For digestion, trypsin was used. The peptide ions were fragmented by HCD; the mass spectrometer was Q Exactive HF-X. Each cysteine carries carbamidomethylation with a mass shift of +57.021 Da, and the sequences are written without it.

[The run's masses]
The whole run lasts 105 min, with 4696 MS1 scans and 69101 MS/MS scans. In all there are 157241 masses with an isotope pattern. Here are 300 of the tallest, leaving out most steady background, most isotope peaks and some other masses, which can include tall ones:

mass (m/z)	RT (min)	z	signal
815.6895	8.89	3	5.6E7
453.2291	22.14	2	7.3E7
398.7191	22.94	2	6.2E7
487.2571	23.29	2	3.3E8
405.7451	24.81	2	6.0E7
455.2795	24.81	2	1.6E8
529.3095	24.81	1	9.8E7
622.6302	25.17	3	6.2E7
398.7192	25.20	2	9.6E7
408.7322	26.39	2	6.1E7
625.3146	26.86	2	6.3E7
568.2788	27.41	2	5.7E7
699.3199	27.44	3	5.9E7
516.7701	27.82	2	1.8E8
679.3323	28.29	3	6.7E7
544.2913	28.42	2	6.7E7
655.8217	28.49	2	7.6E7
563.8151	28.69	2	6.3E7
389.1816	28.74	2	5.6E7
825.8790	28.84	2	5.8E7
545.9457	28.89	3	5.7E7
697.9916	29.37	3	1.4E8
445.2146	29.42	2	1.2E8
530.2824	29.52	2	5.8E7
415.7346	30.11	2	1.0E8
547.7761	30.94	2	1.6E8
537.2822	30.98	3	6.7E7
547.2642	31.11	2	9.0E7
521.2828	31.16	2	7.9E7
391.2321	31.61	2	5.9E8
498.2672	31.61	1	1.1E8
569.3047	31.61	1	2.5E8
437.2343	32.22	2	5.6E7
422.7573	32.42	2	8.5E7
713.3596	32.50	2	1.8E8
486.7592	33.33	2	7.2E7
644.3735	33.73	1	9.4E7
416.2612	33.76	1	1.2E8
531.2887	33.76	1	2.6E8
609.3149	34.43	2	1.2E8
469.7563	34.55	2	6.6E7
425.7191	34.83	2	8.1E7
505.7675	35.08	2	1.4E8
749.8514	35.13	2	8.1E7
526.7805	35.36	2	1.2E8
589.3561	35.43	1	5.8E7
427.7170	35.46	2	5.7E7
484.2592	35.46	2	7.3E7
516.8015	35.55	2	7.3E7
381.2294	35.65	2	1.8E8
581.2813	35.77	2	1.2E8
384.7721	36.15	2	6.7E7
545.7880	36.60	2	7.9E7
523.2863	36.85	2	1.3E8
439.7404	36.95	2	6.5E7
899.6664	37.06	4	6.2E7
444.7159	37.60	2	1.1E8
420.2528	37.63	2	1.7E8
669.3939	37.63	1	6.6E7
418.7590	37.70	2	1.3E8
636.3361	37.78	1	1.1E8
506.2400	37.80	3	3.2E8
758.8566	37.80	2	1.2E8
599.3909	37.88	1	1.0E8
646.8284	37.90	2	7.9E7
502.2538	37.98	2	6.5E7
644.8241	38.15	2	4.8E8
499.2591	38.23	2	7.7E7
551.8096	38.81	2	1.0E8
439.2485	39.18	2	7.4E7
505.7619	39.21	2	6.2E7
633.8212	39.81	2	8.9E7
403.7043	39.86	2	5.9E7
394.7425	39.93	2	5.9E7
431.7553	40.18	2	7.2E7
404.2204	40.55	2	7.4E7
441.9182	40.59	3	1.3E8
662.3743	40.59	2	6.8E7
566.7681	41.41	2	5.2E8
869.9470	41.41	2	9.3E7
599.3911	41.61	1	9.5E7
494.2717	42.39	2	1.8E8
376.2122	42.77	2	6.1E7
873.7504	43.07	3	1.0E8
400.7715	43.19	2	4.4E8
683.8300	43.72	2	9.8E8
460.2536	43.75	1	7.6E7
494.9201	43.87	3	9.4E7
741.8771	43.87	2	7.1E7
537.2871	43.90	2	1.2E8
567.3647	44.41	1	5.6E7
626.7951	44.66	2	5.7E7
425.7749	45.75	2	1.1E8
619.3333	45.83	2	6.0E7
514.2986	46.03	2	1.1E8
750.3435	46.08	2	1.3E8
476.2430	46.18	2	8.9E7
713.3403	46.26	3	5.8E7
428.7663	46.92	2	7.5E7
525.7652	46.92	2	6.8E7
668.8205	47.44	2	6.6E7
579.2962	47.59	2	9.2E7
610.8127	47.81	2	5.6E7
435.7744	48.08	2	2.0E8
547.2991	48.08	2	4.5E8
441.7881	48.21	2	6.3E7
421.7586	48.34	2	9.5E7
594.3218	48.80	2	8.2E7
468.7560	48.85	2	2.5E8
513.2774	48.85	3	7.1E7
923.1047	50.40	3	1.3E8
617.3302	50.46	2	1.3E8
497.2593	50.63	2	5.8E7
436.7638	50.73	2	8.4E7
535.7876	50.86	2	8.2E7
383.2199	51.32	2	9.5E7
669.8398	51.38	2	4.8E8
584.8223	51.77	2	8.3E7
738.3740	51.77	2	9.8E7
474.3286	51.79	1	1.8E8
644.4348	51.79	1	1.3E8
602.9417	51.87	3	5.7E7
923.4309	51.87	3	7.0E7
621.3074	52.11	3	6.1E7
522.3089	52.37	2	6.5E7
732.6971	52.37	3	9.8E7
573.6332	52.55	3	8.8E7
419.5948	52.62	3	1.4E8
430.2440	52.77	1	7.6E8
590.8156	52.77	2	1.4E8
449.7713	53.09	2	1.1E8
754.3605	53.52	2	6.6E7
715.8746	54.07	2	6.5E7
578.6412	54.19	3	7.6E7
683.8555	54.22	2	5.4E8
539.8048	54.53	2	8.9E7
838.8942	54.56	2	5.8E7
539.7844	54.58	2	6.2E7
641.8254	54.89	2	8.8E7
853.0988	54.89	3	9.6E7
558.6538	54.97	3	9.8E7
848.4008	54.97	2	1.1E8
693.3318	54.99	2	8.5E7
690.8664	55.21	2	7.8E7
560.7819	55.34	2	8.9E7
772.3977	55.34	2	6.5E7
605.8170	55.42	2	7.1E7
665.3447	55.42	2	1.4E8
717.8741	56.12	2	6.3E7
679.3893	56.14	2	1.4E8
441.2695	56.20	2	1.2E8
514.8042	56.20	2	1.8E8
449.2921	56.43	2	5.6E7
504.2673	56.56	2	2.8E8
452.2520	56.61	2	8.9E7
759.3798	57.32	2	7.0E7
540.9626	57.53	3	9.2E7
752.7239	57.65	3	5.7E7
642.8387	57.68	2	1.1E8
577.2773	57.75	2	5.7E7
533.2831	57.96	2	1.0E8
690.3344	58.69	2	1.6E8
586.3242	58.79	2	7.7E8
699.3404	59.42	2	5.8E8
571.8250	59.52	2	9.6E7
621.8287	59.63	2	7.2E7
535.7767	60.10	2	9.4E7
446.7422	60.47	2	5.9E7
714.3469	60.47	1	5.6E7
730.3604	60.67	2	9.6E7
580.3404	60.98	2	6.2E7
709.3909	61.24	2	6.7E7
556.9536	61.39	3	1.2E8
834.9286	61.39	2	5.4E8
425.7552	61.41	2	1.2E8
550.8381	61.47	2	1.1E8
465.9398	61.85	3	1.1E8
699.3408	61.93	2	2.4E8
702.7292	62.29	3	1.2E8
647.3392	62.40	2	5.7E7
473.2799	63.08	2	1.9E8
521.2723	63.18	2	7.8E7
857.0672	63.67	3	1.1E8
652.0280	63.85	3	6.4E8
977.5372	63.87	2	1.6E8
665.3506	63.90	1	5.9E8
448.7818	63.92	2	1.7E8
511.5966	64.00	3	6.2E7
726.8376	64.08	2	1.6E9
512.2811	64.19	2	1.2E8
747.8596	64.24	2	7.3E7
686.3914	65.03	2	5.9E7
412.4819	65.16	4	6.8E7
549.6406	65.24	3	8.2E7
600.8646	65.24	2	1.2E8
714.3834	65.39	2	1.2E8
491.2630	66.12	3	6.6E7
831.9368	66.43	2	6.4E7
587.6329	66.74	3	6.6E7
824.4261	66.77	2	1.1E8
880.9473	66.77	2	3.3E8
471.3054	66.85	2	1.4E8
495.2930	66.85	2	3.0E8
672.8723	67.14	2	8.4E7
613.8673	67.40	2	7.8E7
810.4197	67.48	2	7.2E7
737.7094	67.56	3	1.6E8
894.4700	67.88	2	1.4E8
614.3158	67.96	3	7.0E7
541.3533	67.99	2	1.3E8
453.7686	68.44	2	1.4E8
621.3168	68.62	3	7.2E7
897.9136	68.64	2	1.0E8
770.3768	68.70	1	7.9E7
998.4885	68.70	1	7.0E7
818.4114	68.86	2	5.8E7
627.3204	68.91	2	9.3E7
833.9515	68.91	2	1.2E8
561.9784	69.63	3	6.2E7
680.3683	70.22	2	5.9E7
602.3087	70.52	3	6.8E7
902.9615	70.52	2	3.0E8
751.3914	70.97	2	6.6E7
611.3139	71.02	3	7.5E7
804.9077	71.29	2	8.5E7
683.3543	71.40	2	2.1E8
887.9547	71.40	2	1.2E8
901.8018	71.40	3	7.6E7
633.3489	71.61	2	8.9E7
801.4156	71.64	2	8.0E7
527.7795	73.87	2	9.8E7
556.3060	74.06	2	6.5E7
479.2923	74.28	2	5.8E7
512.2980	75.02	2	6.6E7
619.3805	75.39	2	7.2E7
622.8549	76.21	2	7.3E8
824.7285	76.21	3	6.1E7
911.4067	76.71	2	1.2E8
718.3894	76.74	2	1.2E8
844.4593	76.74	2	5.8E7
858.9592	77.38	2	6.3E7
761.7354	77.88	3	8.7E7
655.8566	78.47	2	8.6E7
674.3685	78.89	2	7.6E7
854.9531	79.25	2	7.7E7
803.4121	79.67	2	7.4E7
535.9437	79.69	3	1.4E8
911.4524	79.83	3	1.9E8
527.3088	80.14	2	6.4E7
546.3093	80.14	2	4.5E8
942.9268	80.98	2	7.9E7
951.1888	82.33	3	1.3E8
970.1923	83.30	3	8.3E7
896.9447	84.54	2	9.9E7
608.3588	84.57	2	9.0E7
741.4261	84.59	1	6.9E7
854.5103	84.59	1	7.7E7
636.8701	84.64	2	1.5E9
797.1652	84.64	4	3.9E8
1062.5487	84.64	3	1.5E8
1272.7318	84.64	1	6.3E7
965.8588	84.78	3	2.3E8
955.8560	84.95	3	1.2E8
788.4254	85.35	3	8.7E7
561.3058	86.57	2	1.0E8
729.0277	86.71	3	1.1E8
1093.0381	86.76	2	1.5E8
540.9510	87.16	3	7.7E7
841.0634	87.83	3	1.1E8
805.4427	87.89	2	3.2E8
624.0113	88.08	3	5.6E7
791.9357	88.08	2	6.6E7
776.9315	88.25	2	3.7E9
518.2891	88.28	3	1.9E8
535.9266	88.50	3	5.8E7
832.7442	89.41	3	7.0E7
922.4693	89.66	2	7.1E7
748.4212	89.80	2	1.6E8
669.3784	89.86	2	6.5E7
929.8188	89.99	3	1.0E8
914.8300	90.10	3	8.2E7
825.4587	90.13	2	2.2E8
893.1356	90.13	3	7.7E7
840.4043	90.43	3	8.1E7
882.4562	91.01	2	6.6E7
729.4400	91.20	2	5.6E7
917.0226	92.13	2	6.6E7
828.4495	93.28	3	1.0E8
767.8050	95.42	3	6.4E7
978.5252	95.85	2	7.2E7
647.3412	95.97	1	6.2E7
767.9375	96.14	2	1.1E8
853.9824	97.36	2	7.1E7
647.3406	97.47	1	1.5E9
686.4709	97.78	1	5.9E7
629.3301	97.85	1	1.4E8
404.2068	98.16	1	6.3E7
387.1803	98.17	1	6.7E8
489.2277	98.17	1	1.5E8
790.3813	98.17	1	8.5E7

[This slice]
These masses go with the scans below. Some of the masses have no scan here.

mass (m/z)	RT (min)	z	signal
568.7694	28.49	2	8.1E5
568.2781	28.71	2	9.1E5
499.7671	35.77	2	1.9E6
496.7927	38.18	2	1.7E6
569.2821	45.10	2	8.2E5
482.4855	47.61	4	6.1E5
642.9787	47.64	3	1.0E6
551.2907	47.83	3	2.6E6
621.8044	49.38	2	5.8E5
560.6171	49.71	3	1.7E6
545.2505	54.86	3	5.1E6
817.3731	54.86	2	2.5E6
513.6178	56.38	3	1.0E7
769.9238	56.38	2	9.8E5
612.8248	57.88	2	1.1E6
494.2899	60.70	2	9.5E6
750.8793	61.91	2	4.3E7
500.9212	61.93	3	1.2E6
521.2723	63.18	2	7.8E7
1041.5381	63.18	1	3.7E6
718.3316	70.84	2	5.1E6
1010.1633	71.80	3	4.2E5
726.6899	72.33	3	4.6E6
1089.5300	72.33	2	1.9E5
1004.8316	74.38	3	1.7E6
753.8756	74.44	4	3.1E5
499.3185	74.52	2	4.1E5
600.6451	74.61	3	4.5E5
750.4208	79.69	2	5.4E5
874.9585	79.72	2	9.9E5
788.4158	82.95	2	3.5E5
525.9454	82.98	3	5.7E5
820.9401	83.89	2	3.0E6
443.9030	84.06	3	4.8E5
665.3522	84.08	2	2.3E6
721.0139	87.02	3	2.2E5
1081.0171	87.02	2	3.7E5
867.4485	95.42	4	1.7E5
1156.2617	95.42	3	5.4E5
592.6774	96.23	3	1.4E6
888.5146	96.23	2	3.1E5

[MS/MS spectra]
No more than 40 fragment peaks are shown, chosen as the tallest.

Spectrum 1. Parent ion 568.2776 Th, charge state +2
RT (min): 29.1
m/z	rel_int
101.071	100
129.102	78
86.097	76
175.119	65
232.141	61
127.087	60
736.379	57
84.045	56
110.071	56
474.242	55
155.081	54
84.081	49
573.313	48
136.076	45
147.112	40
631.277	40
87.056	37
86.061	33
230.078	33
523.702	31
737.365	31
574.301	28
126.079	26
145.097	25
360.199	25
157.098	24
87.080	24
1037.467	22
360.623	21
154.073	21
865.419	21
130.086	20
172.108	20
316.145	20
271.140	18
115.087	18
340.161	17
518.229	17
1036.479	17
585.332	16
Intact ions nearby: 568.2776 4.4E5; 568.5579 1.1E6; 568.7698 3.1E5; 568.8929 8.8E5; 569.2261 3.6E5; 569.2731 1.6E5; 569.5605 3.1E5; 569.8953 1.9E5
Fragment matches:
84.045  E-H2O immonium
87.056  N immonium
101.071  Q immonium
129.102  a2
136.076  Y immonium
157.098  b2
175.119  y1
232.141  y2
271.140  b3
360.199  y3
474.242  y4
573.313  y5
736.379  y6
865.419  y7
1036.479  y9
Possible sequences:
* VGNEYVNQGR | 99%

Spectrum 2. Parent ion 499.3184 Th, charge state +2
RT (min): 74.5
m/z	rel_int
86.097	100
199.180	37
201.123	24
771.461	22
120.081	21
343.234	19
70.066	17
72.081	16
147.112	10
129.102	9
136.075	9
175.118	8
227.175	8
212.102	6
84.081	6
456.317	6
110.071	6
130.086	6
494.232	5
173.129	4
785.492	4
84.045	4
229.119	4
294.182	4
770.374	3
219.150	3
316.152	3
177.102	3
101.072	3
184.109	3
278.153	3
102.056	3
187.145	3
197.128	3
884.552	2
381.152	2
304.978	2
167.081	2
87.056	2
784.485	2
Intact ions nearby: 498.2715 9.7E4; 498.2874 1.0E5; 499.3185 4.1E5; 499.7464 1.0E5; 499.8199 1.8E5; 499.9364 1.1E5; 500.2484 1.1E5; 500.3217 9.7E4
Fragment matches:
70.066  P immonium
72.081  V immonium
84.081  K-NH3 immonium
86.097  L/I immonium
129.102  y1-H2O
130.086  y1-NH3
147.112  y1
173.129  IS-CO internal
197.128  PV internal
199.180  a2
201.123  IS internal
227.175  b2
229.119  LD internal
316.152  SLD internal
343.234  y3
456.317  y4
771.461  y7
884.552  y8
Possible sequences:
* IISLDLPVK | 98%

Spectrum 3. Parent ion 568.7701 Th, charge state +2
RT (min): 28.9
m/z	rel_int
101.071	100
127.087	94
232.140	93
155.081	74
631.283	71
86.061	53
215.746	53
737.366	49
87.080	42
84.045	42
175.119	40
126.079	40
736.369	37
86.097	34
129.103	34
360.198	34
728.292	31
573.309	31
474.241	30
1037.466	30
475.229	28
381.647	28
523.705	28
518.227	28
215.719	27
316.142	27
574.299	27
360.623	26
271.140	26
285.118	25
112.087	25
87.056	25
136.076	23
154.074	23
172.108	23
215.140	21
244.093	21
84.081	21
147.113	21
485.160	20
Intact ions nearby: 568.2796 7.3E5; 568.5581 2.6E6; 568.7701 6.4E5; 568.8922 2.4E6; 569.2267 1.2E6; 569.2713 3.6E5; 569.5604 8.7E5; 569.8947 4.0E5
Against scan 1, the neutral mass is about 0.98 Da heavier. The peaks in common include scan 1's b3, y1, y2 and y3. Shifted by that mass: that scan's y4 to 475.229, y5 to 574.299, y6 to 737.366, y9 to 1037.466.
Fragment matches:
84.045  E-H2O immonium
87.056  N immonium
101.071  Q immonium
112.087  R-NH3 immonium
129.103  a2
136.076  Y immonium
175.119  y1
232.140  y2
271.140  b3
360.198  y3
475.229  y4
574.299  y5
737.366  y6
1037.466  y9
Possible sequences:
* VGNEYVN[+0.9840]QGR | 55%
* VGN[+0.9840]EYVNQGR | 25%
* VGNEYVNQ[+0.9840]GR | 5%

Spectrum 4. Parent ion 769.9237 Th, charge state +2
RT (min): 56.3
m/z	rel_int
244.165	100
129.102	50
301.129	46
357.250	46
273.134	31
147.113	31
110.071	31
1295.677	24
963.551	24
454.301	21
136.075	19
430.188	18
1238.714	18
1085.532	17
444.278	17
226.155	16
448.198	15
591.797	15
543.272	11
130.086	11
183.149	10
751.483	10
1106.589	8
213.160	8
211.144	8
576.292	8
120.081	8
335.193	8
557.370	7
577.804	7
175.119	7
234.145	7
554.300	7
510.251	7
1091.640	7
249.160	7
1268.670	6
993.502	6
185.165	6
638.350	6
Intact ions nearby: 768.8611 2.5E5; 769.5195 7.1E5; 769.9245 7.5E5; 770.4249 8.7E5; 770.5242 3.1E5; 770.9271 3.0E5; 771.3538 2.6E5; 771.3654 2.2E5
Fragment matches:
110.071  H immonium
120.081  F immonium
129.102  y1-H2O
130.086  y1-NH3
136.075  Y immonium
147.113  y1
183.149  PI-CO internal
211.144  PI internal
226.155  y2-H2O
244.165  y2
273.134  a2
301.129  b2
357.250  y3
430.188  b3-H2O
448.198  b3
454.301  y4
543.272  b9 2+
576.292  b4
591.797  b10 2+
963.551  y9
1085.532  b9
1091.640  y10
1238.714  y11
1295.677  b11
Possible sequences:
* HYFKPDSPIPIPK | 99%

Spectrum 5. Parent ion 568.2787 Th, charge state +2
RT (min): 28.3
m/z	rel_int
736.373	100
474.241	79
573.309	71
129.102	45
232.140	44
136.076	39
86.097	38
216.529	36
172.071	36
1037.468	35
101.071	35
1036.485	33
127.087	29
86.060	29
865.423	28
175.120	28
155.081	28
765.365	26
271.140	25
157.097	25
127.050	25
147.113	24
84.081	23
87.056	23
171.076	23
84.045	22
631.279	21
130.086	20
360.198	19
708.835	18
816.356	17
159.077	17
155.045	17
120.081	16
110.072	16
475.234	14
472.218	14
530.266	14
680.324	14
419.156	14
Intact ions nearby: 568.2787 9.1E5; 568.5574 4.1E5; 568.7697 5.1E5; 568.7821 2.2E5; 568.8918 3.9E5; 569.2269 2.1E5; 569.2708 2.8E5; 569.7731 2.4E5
The same precursor as scan 1. Recurring here: scan 1's y1, y2, y3, y4, y5, y6, y7 and y9.
Fragment matches:
84.045  E-H2O immonium
87.056  N immonium
101.071  Q immonium
129.102  a2
136.076  Y immonium
157.097  b2
172.071  GN internal
175.120  y1
232.140  y2
271.140  b3
360.198  y3
474.241  y4
573.309  y5
736.373  y6
865.423  y7
1036.485  y9
Possible sequences:
* VGNEYVNQGR | 99%

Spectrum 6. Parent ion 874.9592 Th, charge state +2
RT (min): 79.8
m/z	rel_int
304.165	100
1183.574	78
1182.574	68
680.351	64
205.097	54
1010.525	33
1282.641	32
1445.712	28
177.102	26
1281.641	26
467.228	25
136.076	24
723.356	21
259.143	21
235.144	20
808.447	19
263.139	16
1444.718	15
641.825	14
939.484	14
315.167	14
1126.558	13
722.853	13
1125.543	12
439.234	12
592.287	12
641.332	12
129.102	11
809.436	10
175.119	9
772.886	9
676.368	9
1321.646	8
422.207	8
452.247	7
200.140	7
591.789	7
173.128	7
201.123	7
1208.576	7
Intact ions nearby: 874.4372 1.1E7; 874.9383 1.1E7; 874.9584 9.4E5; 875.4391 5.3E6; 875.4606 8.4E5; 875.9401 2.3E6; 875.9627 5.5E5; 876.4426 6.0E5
Fragment matches:
129.102  y1-H2O
173.128  a2
201.123  b2
315.167  b3
452.247  y4
1208.576  y11
1321.646  y12
Possible sequences:
* TVNILDNDEAVIGFTK | 85%
* something unlisted | 15%

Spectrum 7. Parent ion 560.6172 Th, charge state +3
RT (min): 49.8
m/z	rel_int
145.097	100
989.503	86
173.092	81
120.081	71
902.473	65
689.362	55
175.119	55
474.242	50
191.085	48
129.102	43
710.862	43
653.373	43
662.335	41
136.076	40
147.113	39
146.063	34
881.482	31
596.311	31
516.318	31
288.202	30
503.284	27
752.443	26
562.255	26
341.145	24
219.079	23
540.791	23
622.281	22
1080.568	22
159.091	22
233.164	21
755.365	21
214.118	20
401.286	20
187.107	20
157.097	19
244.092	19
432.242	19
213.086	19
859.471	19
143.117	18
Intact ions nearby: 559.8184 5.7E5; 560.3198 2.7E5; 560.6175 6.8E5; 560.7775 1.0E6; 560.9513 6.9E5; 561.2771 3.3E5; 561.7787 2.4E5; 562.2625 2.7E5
Fragment matches:
145.097  a2
173.092  b2
175.119  y1
213.086  PD internal
244.092  DQ internal
288.202  y2
341.145  PDQ internal
401.286  y3
432.242  y7-H2O 2+
474.242  y12 3+
516.318  y4
540.791  y9 2+
596.311  y10-NH3 2+
653.373  y5
662.335  y11 2+
710.862  y12 2+
752.443  y6
881.482  y7
1080.568  y9
Possible sequences:
* TASPDQAQEVHDLIR | 75%
* something unlisted | 25%

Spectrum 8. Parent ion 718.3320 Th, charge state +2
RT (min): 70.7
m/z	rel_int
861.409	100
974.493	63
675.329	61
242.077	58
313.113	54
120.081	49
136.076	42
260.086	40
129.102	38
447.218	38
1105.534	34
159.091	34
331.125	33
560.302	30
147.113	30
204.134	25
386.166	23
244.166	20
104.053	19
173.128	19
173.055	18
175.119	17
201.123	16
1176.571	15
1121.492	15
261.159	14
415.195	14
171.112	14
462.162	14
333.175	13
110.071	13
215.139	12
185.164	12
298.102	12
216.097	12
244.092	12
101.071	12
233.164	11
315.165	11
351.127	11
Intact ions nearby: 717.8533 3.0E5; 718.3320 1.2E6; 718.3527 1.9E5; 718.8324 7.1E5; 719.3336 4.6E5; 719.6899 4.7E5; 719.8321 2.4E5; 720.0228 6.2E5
Fragment matches:
104.053  M immonium
129.102  y1-H2O
147.113  y1
159.091  W immonium
173.055  b2
204.134  y2
216.097  GSA internal
242.077  b3-H2O
244.092  NE internal
260.086  b3
313.113  b4-H2O
315.165  y3-H2O
331.125  b4
333.175  y3
415.195  LWD internal
447.218  y4
462.162  b5
560.302  y5
675.329  y6
861.409  y7
974.493  y8
1105.534  y9
1176.571  y10
Possible sequences:
* DGSAMLWDLNEGK | 99%

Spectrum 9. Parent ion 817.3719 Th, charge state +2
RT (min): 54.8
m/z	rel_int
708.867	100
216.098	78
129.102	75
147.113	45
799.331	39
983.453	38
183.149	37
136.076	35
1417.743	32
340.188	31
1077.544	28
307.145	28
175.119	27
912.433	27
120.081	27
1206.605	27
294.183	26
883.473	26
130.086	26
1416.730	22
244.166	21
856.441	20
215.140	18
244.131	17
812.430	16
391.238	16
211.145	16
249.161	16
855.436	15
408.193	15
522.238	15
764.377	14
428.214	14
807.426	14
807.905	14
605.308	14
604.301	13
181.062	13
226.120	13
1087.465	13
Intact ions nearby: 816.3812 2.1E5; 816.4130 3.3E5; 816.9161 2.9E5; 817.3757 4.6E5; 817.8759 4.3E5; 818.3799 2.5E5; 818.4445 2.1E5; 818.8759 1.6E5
Fragment matches: no ion series assigned
Possible sequences: unidentified

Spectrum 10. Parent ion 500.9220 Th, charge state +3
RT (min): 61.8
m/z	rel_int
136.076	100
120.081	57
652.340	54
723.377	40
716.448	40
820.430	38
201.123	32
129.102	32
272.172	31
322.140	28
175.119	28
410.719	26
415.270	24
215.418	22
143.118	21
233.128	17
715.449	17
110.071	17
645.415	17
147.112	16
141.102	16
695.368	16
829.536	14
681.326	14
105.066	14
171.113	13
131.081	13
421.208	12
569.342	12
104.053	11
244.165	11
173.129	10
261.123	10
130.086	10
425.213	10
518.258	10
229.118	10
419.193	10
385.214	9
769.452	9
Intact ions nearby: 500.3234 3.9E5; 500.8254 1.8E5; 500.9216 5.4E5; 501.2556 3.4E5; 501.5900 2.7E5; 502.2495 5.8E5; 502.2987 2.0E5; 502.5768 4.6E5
Fragment matches:
131.081  a2
136.076  Y immonium
143.118  GL-CO internal
171.113  GL internal
173.129  LS-CO internal
175.119  y1
201.123  LS internal
233.128  PY-CO internal
261.123  PY internal
322.140  b3
410.719  y8 2+
421.208  b4
425.213  y3
518.258  b5
652.340  y6
681.326  b6
723.377  y7
820.430  y8
Possible sequences:
* TGYVPYPAGGLSYR | 99%

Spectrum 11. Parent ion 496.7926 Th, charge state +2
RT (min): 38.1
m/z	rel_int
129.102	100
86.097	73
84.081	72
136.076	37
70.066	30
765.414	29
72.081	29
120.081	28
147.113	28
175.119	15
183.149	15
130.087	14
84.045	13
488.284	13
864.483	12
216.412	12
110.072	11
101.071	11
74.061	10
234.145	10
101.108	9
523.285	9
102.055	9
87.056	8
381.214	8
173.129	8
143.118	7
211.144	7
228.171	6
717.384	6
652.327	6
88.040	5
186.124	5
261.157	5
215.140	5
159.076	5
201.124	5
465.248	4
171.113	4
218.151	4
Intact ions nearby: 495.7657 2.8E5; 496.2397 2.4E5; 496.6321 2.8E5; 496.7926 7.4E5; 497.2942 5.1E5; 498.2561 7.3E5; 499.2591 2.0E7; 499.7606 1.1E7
Fragment matches:
72.081  V immonium
84.045  E-H2O immonium
84.081  K-NH3 immonium
86.097  L/I immonium
101.108  a1
102.055  E immonium
120.081  F immonium
129.102  y1-H2O
130.087  y1-NH3
147.113  y1
211.144  b2-NH3
228.171  b2
234.145  y2
381.214  y3
488.284  parent-NH3 2+
523.285  y5
652.327  y6
765.414  y7
864.483  y8
Possible sequences:
* KVLEAAFSK | 99%

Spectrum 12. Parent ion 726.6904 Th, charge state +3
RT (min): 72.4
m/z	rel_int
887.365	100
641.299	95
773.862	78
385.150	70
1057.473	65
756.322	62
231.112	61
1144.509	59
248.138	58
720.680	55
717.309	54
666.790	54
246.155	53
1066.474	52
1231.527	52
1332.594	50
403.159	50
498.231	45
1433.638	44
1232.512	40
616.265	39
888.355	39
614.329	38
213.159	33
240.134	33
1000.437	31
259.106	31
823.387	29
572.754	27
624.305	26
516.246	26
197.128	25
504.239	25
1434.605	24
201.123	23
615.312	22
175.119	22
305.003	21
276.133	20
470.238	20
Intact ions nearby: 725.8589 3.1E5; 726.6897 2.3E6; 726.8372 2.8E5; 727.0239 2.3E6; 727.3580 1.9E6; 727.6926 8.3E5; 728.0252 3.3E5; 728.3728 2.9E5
Fragment matches:
175.119  y1
201.123  SL internal
213.159  LV internal
246.155  y2
248.138  a2
259.106  b2-NH3
276.133  b2
403.159  b4-NH3
504.239  y4
516.246  b5-NH3
572.754  y10 2+
614.329  b6-H2O
615.312  b6-NH3
616.265  y11 2+
641.299  y5
666.790  y12 2+
717.309  y13 2+
720.680  parent-H2O 3+
756.322  y6
773.862  y14 2+
823.387  y15 2+
887.365  y7
1000.437  y8
1057.473  y9
1144.509  y10
1231.527  y11
1332.594  y12
1433.638  y13
Possible sequences:
* QFGSLVLTTSSGIMDHEEAR | 99%

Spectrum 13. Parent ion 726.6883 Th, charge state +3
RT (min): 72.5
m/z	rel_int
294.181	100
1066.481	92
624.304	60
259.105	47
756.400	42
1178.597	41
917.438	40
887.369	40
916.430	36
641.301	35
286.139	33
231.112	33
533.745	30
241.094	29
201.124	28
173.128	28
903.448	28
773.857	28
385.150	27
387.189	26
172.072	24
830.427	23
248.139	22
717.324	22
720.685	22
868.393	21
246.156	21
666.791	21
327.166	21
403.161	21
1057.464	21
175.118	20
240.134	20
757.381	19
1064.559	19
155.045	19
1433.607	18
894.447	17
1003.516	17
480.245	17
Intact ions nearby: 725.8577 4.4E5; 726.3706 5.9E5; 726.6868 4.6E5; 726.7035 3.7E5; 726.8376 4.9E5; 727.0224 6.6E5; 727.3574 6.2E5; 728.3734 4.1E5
Same precursor as scan 12 and at about the same time. Shared peaks include scan 12's y2, y5, y7, y9, y12 2+, y13, y13 2+ and y14 2+.
Fragment matches:
175.118  y1
246.156  y2
248.139  a2
259.105  b2-NH3
403.161  b4-NH3
641.301  y5
666.791  y12 2+
717.324  y13 2+
720.685  parent-H2O 3+
773.857  y14 2+
887.369  y7
1057.464  y9
1178.597  b12
1433.607  y13
Possible sequences:
* QFGSLVLTTSSGIMDHEEAR | 90%

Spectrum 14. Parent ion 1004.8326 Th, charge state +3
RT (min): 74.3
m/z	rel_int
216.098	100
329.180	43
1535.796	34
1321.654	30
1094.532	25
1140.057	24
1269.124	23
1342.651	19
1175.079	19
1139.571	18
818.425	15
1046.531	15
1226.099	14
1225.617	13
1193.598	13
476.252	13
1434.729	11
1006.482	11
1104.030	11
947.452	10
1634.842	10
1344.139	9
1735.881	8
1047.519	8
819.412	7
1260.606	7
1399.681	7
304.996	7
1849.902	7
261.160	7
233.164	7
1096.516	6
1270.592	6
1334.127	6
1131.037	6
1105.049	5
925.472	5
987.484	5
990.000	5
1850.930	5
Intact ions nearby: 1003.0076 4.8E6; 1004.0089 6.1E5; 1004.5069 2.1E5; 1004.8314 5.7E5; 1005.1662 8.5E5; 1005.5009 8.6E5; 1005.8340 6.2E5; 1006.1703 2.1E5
Fragment matches:
216.098  b2
233.164  IF-CO internal
261.160  IF internal
329.180  b3
476.252  b4
818.425  y7
925.472  y16 2+
947.452  y8
1046.531  y18 2+
1094.532  y9
1104.030  y19 2+
1131.037  y20-NH3 2+
1139.571  y20 2+
1175.079  y21 2+
1193.598  y10
1225.617  y22 2+
1260.606  b23-NH3 2+
1269.124  b23 2+
1321.654  y11
1334.127  y24-NH3 2+
1342.651  y24 2+
1434.729  y12
1535.796  y13
1634.842  y14
1735.881  y15
Possible sequences:
* SQIFSTAADNQNTVTIQVFEGERPMTK | 99%

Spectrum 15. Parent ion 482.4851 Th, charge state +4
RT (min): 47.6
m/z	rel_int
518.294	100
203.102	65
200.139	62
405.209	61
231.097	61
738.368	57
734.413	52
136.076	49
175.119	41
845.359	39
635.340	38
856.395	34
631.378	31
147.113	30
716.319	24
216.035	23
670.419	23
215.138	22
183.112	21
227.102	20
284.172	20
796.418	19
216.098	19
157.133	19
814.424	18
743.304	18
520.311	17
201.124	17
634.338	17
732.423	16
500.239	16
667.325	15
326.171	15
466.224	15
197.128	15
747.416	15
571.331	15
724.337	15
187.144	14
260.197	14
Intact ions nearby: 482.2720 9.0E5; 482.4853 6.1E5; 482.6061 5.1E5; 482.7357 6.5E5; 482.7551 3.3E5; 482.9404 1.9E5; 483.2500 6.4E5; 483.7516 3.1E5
Fragment matches:
136.076  Y immonium
147.113  y1
157.133  a2
284.172  y2
500.239  y4
716.319  y6
724.337  b6-NH3
845.359  y7
856.395  b7
Possible sequences:
* LAQHYQDLIEDTSEHK | 90%

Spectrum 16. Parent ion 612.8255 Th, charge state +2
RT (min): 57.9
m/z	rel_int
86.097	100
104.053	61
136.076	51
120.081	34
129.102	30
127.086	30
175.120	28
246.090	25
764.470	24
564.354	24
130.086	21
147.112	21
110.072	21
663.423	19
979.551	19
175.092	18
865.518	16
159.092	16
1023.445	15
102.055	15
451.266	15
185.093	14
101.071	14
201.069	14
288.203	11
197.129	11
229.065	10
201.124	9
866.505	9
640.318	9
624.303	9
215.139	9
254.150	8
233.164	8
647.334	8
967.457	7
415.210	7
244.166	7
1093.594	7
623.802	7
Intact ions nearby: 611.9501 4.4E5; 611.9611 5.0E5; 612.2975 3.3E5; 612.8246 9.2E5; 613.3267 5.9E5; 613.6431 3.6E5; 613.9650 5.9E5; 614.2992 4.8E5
Fragment matches:
86.097  L/I immonium
104.053  M immonium
136.076  Y immonium
175.120  y1
201.124  TV internal
229.065  b2-NH3
246.090  b2
288.203  y2
451.266  y3
564.354  y4
663.423  y5
764.470  y6
865.518  y7
979.551  y8
1093.594  y9
Possible sequences:
* MNNTTVLYLR | 99%

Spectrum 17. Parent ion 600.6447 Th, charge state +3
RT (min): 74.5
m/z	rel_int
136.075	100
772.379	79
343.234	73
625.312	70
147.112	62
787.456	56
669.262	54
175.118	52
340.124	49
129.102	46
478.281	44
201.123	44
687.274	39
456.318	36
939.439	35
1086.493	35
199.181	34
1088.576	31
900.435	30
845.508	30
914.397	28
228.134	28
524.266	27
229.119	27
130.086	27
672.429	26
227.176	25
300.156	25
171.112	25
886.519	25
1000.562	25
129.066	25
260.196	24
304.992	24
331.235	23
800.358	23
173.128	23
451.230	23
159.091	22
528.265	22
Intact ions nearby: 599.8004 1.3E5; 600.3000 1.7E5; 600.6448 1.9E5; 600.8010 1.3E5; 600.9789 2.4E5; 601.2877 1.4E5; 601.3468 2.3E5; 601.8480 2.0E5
Fragment matches:
129.102  y1-H2O
130.086  y1-NH3
136.075  Y immonium
147.112  y1
260.196  y2
300.156  EVA internal
331.235  y3
340.124  b3
669.262  b6-H2O
672.429  y6
687.274  b6
787.456  y7
800.358  b7
886.519  y8
914.397  b8
1000.562  y9
Possible sequences:
* HSDPYSLNVDLEVAIK | 99%

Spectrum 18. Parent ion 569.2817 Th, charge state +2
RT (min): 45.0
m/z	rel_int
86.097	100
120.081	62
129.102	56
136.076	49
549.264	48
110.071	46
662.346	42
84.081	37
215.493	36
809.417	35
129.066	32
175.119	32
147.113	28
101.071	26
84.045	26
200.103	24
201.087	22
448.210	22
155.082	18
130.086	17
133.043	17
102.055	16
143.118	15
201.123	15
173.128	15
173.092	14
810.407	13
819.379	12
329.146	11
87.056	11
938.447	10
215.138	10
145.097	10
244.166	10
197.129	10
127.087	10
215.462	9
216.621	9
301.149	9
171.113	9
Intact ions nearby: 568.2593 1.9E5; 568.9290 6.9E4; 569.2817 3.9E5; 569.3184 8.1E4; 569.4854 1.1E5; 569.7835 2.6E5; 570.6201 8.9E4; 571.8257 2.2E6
Fragment matches:
84.045  E-H2O immonium
86.097  L/I immonium
101.071  a2
102.055  E immonium
120.081  F immonium
129.066  b2
173.092  AE-CO internal
175.119  y1
197.129  IT-H2O internal
200.103  b3
201.087  AE internal
215.138  IT internal
301.149  a4
329.146  b4
549.264  y5
662.346  y6
809.417  y7
Possible sequences:
* GAAEFITSGER | 99%

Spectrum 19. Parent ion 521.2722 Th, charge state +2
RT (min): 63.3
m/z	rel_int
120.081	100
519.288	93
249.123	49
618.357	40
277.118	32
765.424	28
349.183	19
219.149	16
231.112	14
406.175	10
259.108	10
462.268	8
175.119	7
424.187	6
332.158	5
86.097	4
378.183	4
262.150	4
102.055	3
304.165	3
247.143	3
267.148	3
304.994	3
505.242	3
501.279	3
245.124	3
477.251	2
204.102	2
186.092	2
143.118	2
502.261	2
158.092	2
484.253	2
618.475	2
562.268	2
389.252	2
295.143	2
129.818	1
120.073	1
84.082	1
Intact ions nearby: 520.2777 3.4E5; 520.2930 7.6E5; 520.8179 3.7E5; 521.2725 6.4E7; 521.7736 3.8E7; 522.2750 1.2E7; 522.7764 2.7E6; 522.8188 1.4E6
Fragment matches:
86.097  L/I immonium
102.055  a1
120.081  F immonium
158.092  y1-NH3
175.119  y1
219.149  FV-CO internal
245.124  y2-NH3
247.143  FV internal
249.123  a2
259.108  b2-H2O
262.150  y2
267.148  FF-CO internal
277.118  b2
295.143  FF internal
304.165  FVG internal
332.158  y3-NH3
349.183  y3
406.175  b3-H2O
424.187  b3
462.268  y4
501.279  y5-H2O
502.261  y5-NH3
505.242  b4-H2O
519.288  y5
562.268  b5-H2O
618.357  y6
765.424  y7
Possible sequences:
* EFFVGLSSR | 99%

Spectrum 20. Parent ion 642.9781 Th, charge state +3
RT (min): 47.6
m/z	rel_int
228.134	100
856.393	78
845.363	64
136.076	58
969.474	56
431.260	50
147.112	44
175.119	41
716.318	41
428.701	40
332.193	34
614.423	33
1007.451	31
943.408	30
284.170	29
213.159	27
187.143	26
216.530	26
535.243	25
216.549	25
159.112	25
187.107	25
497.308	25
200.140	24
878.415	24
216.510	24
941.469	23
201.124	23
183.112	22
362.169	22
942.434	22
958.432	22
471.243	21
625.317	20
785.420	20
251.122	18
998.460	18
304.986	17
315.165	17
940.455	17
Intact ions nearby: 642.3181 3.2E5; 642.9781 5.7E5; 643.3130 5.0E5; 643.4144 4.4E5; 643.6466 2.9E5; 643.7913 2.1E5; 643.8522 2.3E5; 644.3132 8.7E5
The same neutral mass as scan 15, at another charge and at about the same time. Shared peaks include scan 15's b7, y1, y2, y6 and y7.
Fragment matches:
136.076  Y immonium
147.112  y1
284.170  y2
428.701  b7 2+
471.243  DLIE internal
716.318  y6
845.363  y7
856.393  b7
958.432  y8
969.474  b8
Possible sequences:
* LAQHYQDLIEDTSEHK | 90%

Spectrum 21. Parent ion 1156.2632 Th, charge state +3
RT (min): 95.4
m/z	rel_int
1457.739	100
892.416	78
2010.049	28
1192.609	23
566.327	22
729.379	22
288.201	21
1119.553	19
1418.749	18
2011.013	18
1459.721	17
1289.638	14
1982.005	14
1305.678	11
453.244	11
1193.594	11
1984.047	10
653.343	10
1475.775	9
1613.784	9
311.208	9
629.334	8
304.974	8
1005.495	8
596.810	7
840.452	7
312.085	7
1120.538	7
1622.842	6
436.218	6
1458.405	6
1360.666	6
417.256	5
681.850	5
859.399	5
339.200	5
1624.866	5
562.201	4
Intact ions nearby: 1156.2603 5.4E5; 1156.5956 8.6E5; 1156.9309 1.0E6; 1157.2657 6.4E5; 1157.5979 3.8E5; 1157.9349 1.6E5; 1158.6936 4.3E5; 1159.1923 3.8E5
Fragment matches:
288.201  y2
339.200  PAGI internal
417.256  b3
453.244  PAGIN internal
566.327  PAGINI internal
596.810  b10 2+
629.334  b5
653.343  b11 2+
729.379  y13 2+
840.452  b15 2+
892.416  y7
1005.495  y8
1119.553  y9
1192.609  b10
1289.638  y11
1305.678  b11
1360.666  y12
1418.749  b12
1457.739  y13
1475.775  b13
1622.842  b14
2010.049  b19
Possible sequences:
* FLRPDFTSLDILGFGSSGVPAGINIPNYDDIR | 90%

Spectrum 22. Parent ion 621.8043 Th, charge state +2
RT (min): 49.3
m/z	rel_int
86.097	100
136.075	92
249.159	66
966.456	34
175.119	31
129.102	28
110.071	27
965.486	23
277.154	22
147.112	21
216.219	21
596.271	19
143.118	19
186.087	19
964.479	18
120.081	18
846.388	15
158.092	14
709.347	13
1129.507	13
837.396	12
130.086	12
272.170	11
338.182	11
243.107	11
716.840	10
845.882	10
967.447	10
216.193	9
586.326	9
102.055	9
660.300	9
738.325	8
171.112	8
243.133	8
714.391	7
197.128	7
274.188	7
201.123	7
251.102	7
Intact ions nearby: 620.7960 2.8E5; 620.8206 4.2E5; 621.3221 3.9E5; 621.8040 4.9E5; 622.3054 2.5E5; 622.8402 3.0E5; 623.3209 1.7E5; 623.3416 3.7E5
Fragment matches:
86.097  L/I immonium
102.055  E immonium
136.075  Y immonium
158.092  y1-NH3
175.119  y1
243.133  LE internal
249.159  a2
277.154  b2
338.182  y2
596.271  y4
709.347  y5
837.396  y6
966.456  y7
1129.507  y8
Possible sequences:
* IYEQLEEYR | 99%

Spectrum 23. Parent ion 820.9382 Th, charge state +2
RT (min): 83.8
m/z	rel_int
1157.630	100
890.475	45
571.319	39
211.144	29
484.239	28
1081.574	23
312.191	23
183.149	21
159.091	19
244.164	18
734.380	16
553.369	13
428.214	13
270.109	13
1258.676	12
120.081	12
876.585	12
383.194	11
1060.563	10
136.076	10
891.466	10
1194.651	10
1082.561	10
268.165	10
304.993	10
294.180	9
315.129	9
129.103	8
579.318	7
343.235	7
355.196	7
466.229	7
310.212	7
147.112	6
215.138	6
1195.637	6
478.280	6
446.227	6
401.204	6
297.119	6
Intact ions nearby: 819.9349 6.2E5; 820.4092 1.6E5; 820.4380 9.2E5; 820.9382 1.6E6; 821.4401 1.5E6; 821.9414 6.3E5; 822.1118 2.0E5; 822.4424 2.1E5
Fragment matches: no ion series assigned
Possible sequences: no reliable match

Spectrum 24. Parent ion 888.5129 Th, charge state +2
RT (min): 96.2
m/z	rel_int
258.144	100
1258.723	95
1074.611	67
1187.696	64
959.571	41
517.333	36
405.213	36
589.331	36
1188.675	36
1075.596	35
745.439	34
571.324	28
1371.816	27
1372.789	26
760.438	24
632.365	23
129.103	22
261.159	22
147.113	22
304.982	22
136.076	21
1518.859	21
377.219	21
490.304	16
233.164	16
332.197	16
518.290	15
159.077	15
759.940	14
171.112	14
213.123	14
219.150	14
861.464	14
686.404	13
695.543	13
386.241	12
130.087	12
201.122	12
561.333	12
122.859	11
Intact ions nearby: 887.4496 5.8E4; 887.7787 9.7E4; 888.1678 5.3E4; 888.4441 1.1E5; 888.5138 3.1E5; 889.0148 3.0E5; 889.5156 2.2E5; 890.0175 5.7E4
Fragment matches:
129.103  y1-H2O
130.087  y1-NH3
147.113  y1
159.077  b2
233.164  FL-CO internal
258.144  b3
261.159  FL internal
332.197  FLA internal
377.219  a4
405.213  b4
490.304  a5
517.333  y4
518.290  b5
571.324  b6-H2O
589.331  b6
632.365  y5
686.404  y12 2+
745.439  y6
759.940  y13 2+
760.438  y13 2+ isotope
959.571  y8
1074.611  y9
1187.696  y10
1258.723  y11
1371.816  y12
1518.859  y13
Possible sequences:
* TGVFLAIDTILDKLEK | 99%

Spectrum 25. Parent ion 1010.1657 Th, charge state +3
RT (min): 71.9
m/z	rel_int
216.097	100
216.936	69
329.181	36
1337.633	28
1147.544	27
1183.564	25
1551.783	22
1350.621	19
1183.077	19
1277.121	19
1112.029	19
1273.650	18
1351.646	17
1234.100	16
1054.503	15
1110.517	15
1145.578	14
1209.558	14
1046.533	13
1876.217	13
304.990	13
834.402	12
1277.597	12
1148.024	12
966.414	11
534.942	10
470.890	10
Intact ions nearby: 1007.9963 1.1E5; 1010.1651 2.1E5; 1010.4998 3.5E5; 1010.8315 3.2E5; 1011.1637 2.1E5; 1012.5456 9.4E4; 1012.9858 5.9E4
Compared with scan 14, this peptide measures about 16.00 Da heavier. The peaks in common include scan 14's b2 and b3. Moved by the same mass, divided by the ion's charge: that scan's y9 to 1110.517, y11 to 1337.633, y13 to 1551.783, y19 2+ to 1112.029, y21 2+ to 1183.077.
Fragment matches:
216.097  b2
329.181  b3
834.402  y7
1110.517  y9
1112.029  y19 2+
1147.544  y20 2+
1183.077  y21 2+
1273.650  y11-CH4SO
1277.121  y23 2+
1277.597  b12
1337.633  y11
1551.783  y13
Possible sequences:
* SQIFSTAADNQNTVTIQVFEGERPM[+15.9949]TK | 80%
* SQIFSTAADNQNTVTIQVFEGERP[+15.9949]MTK | 5%

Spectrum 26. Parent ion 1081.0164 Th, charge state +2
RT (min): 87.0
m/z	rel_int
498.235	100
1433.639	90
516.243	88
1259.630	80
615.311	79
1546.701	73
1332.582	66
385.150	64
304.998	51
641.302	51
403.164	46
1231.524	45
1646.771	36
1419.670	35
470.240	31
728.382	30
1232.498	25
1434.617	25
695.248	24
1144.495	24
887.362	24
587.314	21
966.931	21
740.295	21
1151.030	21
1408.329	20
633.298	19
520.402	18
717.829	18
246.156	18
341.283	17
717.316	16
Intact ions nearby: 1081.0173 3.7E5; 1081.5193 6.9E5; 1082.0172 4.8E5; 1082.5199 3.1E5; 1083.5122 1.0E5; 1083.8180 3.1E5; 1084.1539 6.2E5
Relative to scan 13, the neutral mass is about 17.02 Da lighter. The peaks in common include that scan's y2, y5, y7 and y13 2+.
Fragment matches:
246.156  y2
385.150  b4-H2O
403.164  b4
498.235  b5-H2O
516.243  b5
587.314  a6
615.311  b6
641.302  y5
717.316  y13 2+
887.362  y7
1144.495  y10
1231.524  y11
1332.582  y12
1433.639  y13
1546.701  y14
Possible sequences:
* [-17.0265]-QFGSLVLTTSSGIMDHEEAR | 99%

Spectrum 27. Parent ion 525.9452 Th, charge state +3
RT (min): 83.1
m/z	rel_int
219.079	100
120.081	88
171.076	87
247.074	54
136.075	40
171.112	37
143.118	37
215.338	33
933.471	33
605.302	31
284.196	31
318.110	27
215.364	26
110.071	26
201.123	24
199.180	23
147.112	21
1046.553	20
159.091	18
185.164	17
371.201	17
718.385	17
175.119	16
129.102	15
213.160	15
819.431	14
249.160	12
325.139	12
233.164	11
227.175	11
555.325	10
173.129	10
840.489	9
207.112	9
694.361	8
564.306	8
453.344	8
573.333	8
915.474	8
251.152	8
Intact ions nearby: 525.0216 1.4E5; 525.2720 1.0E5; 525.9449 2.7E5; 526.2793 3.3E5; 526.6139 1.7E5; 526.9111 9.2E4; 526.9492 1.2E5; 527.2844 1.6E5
Fragment matches:
110.071  H immonium
120.081  F immonium
129.102  y1-H2O
143.118  AV-CO internal
147.112  y1
171.112  AV internal
173.129  IS-CO internal
185.164  VL-CO internal
199.180  LL-CO internal
201.123  IS internal
213.160  VL internal
219.079  a2
227.175  LL internal
247.074  b2
284.196  AVL internal
318.110  b3
371.201  y3
605.302  y5
718.385  y6
819.431  y7
915.474  y8-H2O
933.471  y8
1046.553  y9
Possible sequences:
* DMAVLLNTISFHSK | 99%

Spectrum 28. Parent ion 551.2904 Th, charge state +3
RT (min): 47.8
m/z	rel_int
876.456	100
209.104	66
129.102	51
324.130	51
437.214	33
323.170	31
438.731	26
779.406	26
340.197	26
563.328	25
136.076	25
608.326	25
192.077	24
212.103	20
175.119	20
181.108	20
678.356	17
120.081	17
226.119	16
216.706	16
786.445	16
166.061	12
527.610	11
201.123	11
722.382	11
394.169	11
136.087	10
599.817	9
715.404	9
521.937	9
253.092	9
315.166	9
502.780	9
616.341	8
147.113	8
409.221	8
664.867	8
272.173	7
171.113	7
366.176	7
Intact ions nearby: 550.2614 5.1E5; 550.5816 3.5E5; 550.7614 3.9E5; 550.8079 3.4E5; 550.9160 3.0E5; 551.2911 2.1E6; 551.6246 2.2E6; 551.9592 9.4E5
Fragment matches: no ion series assigned
Possible sequences: no reliable match

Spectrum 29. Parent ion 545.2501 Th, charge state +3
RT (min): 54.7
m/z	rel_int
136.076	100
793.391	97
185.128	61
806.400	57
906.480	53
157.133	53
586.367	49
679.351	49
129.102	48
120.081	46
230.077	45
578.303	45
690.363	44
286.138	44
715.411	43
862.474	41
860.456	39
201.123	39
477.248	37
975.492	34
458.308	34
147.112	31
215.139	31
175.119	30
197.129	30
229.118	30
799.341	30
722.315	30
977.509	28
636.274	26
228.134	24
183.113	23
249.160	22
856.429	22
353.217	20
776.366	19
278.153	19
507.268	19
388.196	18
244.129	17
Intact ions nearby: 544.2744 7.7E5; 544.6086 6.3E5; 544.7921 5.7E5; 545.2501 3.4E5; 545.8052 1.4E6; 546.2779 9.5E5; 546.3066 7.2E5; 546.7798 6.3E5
Fragment matches: no ion series assigned
Possible sequences: not identified

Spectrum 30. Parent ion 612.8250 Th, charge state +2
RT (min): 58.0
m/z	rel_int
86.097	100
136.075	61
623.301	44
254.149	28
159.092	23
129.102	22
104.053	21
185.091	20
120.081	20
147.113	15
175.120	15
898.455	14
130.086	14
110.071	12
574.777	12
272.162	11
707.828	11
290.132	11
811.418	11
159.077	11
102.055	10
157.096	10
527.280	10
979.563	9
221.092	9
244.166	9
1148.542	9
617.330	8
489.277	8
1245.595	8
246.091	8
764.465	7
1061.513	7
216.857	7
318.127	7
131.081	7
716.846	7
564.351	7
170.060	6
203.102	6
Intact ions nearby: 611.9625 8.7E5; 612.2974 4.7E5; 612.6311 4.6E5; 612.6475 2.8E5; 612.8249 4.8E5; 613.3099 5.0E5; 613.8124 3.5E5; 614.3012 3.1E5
Same precursor as scan 16 and at about the same time. The peaks in common include scan 16's b2, y1, y4, y6 and y8.
Fragment matches:
86.097  L/I immonium
104.053  M immonium
136.075  Y immonium
175.120  y1
246.091  b2
564.351  y4
764.465  y6
979.563  y8
Possible sequences:
* MNNTTVLYLR | 90%

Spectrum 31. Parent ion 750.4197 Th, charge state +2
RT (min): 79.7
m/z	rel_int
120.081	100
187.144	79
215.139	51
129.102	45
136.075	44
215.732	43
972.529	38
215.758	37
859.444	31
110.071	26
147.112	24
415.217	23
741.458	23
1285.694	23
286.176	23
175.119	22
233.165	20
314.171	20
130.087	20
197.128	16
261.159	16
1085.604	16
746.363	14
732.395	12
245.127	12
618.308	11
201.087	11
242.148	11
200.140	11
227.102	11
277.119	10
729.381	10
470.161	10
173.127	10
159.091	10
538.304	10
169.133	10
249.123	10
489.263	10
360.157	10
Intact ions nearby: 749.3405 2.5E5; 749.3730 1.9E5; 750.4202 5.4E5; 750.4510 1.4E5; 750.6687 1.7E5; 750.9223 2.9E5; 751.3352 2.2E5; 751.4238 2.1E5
Fragment matches:
129.102  y1-H2O
130.087  y1-NH3
147.112  y1
187.144  a2
197.128  b2-H2O
201.087  AE internal
215.139  b2
242.148  LQ internal
286.176  b3
314.171  LAE internal
415.217  b4
489.263  y4
618.308  y5
746.363  y6
859.444  y7
972.529  y8
1085.604  y9
1285.694  y11
Possible sequences:
* TLAEILLQENDLK | 99%

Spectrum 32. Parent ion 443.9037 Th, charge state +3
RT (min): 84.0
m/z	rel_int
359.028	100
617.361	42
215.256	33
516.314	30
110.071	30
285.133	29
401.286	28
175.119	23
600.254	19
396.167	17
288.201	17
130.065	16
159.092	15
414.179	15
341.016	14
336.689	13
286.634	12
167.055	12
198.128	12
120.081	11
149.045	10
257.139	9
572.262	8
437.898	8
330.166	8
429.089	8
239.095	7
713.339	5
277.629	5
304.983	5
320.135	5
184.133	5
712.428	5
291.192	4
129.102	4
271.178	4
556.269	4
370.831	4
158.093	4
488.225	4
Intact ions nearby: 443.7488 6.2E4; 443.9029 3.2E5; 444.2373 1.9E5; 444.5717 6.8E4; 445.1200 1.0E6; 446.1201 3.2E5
Fragment matches:
110.071  H immonium
120.081  F immonium
158.093  y1-NH3
159.092  W immonium
175.119  y1
257.139  a2
271.178  y2-NH3
285.133  b2
288.201  y2
330.166  LTD internal
396.167  b3-H2O
401.286  y3
414.179  b3
437.898  parent-H2O 3+
516.314  y4
572.262  a4
600.254  b4
617.361  y5
712.428  y6-H2O
713.339  b5
Possible sequences:
* HFEWLTDIIR | 99%

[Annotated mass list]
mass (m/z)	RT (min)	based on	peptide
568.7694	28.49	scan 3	VGNEYVN[+0.9840]QGR (site uncertain)
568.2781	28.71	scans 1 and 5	VGNEYVNQGR
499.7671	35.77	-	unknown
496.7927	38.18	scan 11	KVLEAAFSK
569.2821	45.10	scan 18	GAAEFITSGER
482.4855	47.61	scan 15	LAQHYQDLIEDTSEHK
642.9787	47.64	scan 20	LAQHYQDLIEDTSEHK
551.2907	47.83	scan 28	unknown
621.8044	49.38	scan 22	IYEQLEEYR
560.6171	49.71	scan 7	TASPDQAQEVHDLIR (uncertain)
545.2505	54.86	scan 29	unknown
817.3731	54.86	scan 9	unknown
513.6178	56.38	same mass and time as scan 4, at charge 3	HYFKPDSPIPIPK
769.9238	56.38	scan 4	HYFKPDSPIPIPK
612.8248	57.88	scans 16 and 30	MNNTTVLYLR
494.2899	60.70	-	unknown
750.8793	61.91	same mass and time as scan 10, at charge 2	TGYVPYPAGGLSYR
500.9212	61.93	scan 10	TGYVPYPAGGLSYR
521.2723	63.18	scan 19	EFFVGLSSR
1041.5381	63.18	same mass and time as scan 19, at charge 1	EFFVGLSSR
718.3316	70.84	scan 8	DGSAMLWDLNEGK
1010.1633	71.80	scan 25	SQIFSTAADNQNTVTIQVFEGERPM[+15.9949]TK (site uncertain)
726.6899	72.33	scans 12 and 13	QFGSLVLTTSSGIMDHEEAR
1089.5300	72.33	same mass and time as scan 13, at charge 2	QFGSLVLTTSSGIMDHEEAR
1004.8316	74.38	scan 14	SQIFSTAADNQNTVTIQVFEGERPMTK
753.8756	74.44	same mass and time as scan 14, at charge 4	SQIFSTAADNQNTVTIQVFEGERPMTK
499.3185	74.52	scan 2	IISLDLPVK
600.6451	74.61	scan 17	HSDPYSLNVDLEVAIK
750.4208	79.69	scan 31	TLAEILLQENDLK
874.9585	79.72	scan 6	TVNILDNDEAVIGFTK
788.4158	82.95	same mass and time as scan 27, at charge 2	DMAVLLNTISFHSK
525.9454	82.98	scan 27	DMAVLLNTISFHSK
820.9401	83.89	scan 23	unknown
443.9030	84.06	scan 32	HFEWLTDIIR
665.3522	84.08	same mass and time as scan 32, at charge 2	HFEWLTDIIR
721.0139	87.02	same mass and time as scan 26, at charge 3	[-17.0265]-QFGSLVLTTSSGIMDHEEAR
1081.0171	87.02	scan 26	[-17.0265]-QFGSLVLTTSSGIMDHEEAR
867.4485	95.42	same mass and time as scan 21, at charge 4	FLRPDFTSLDILGFGSSGVPAGINIPNYDDIR
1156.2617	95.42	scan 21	FLRPDFTSLDILGFGSSGVPAGINIPNYDDIR
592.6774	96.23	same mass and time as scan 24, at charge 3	TGVFLAIDTILDKLEK
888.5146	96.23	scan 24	TGVFLAIDTILDKLEK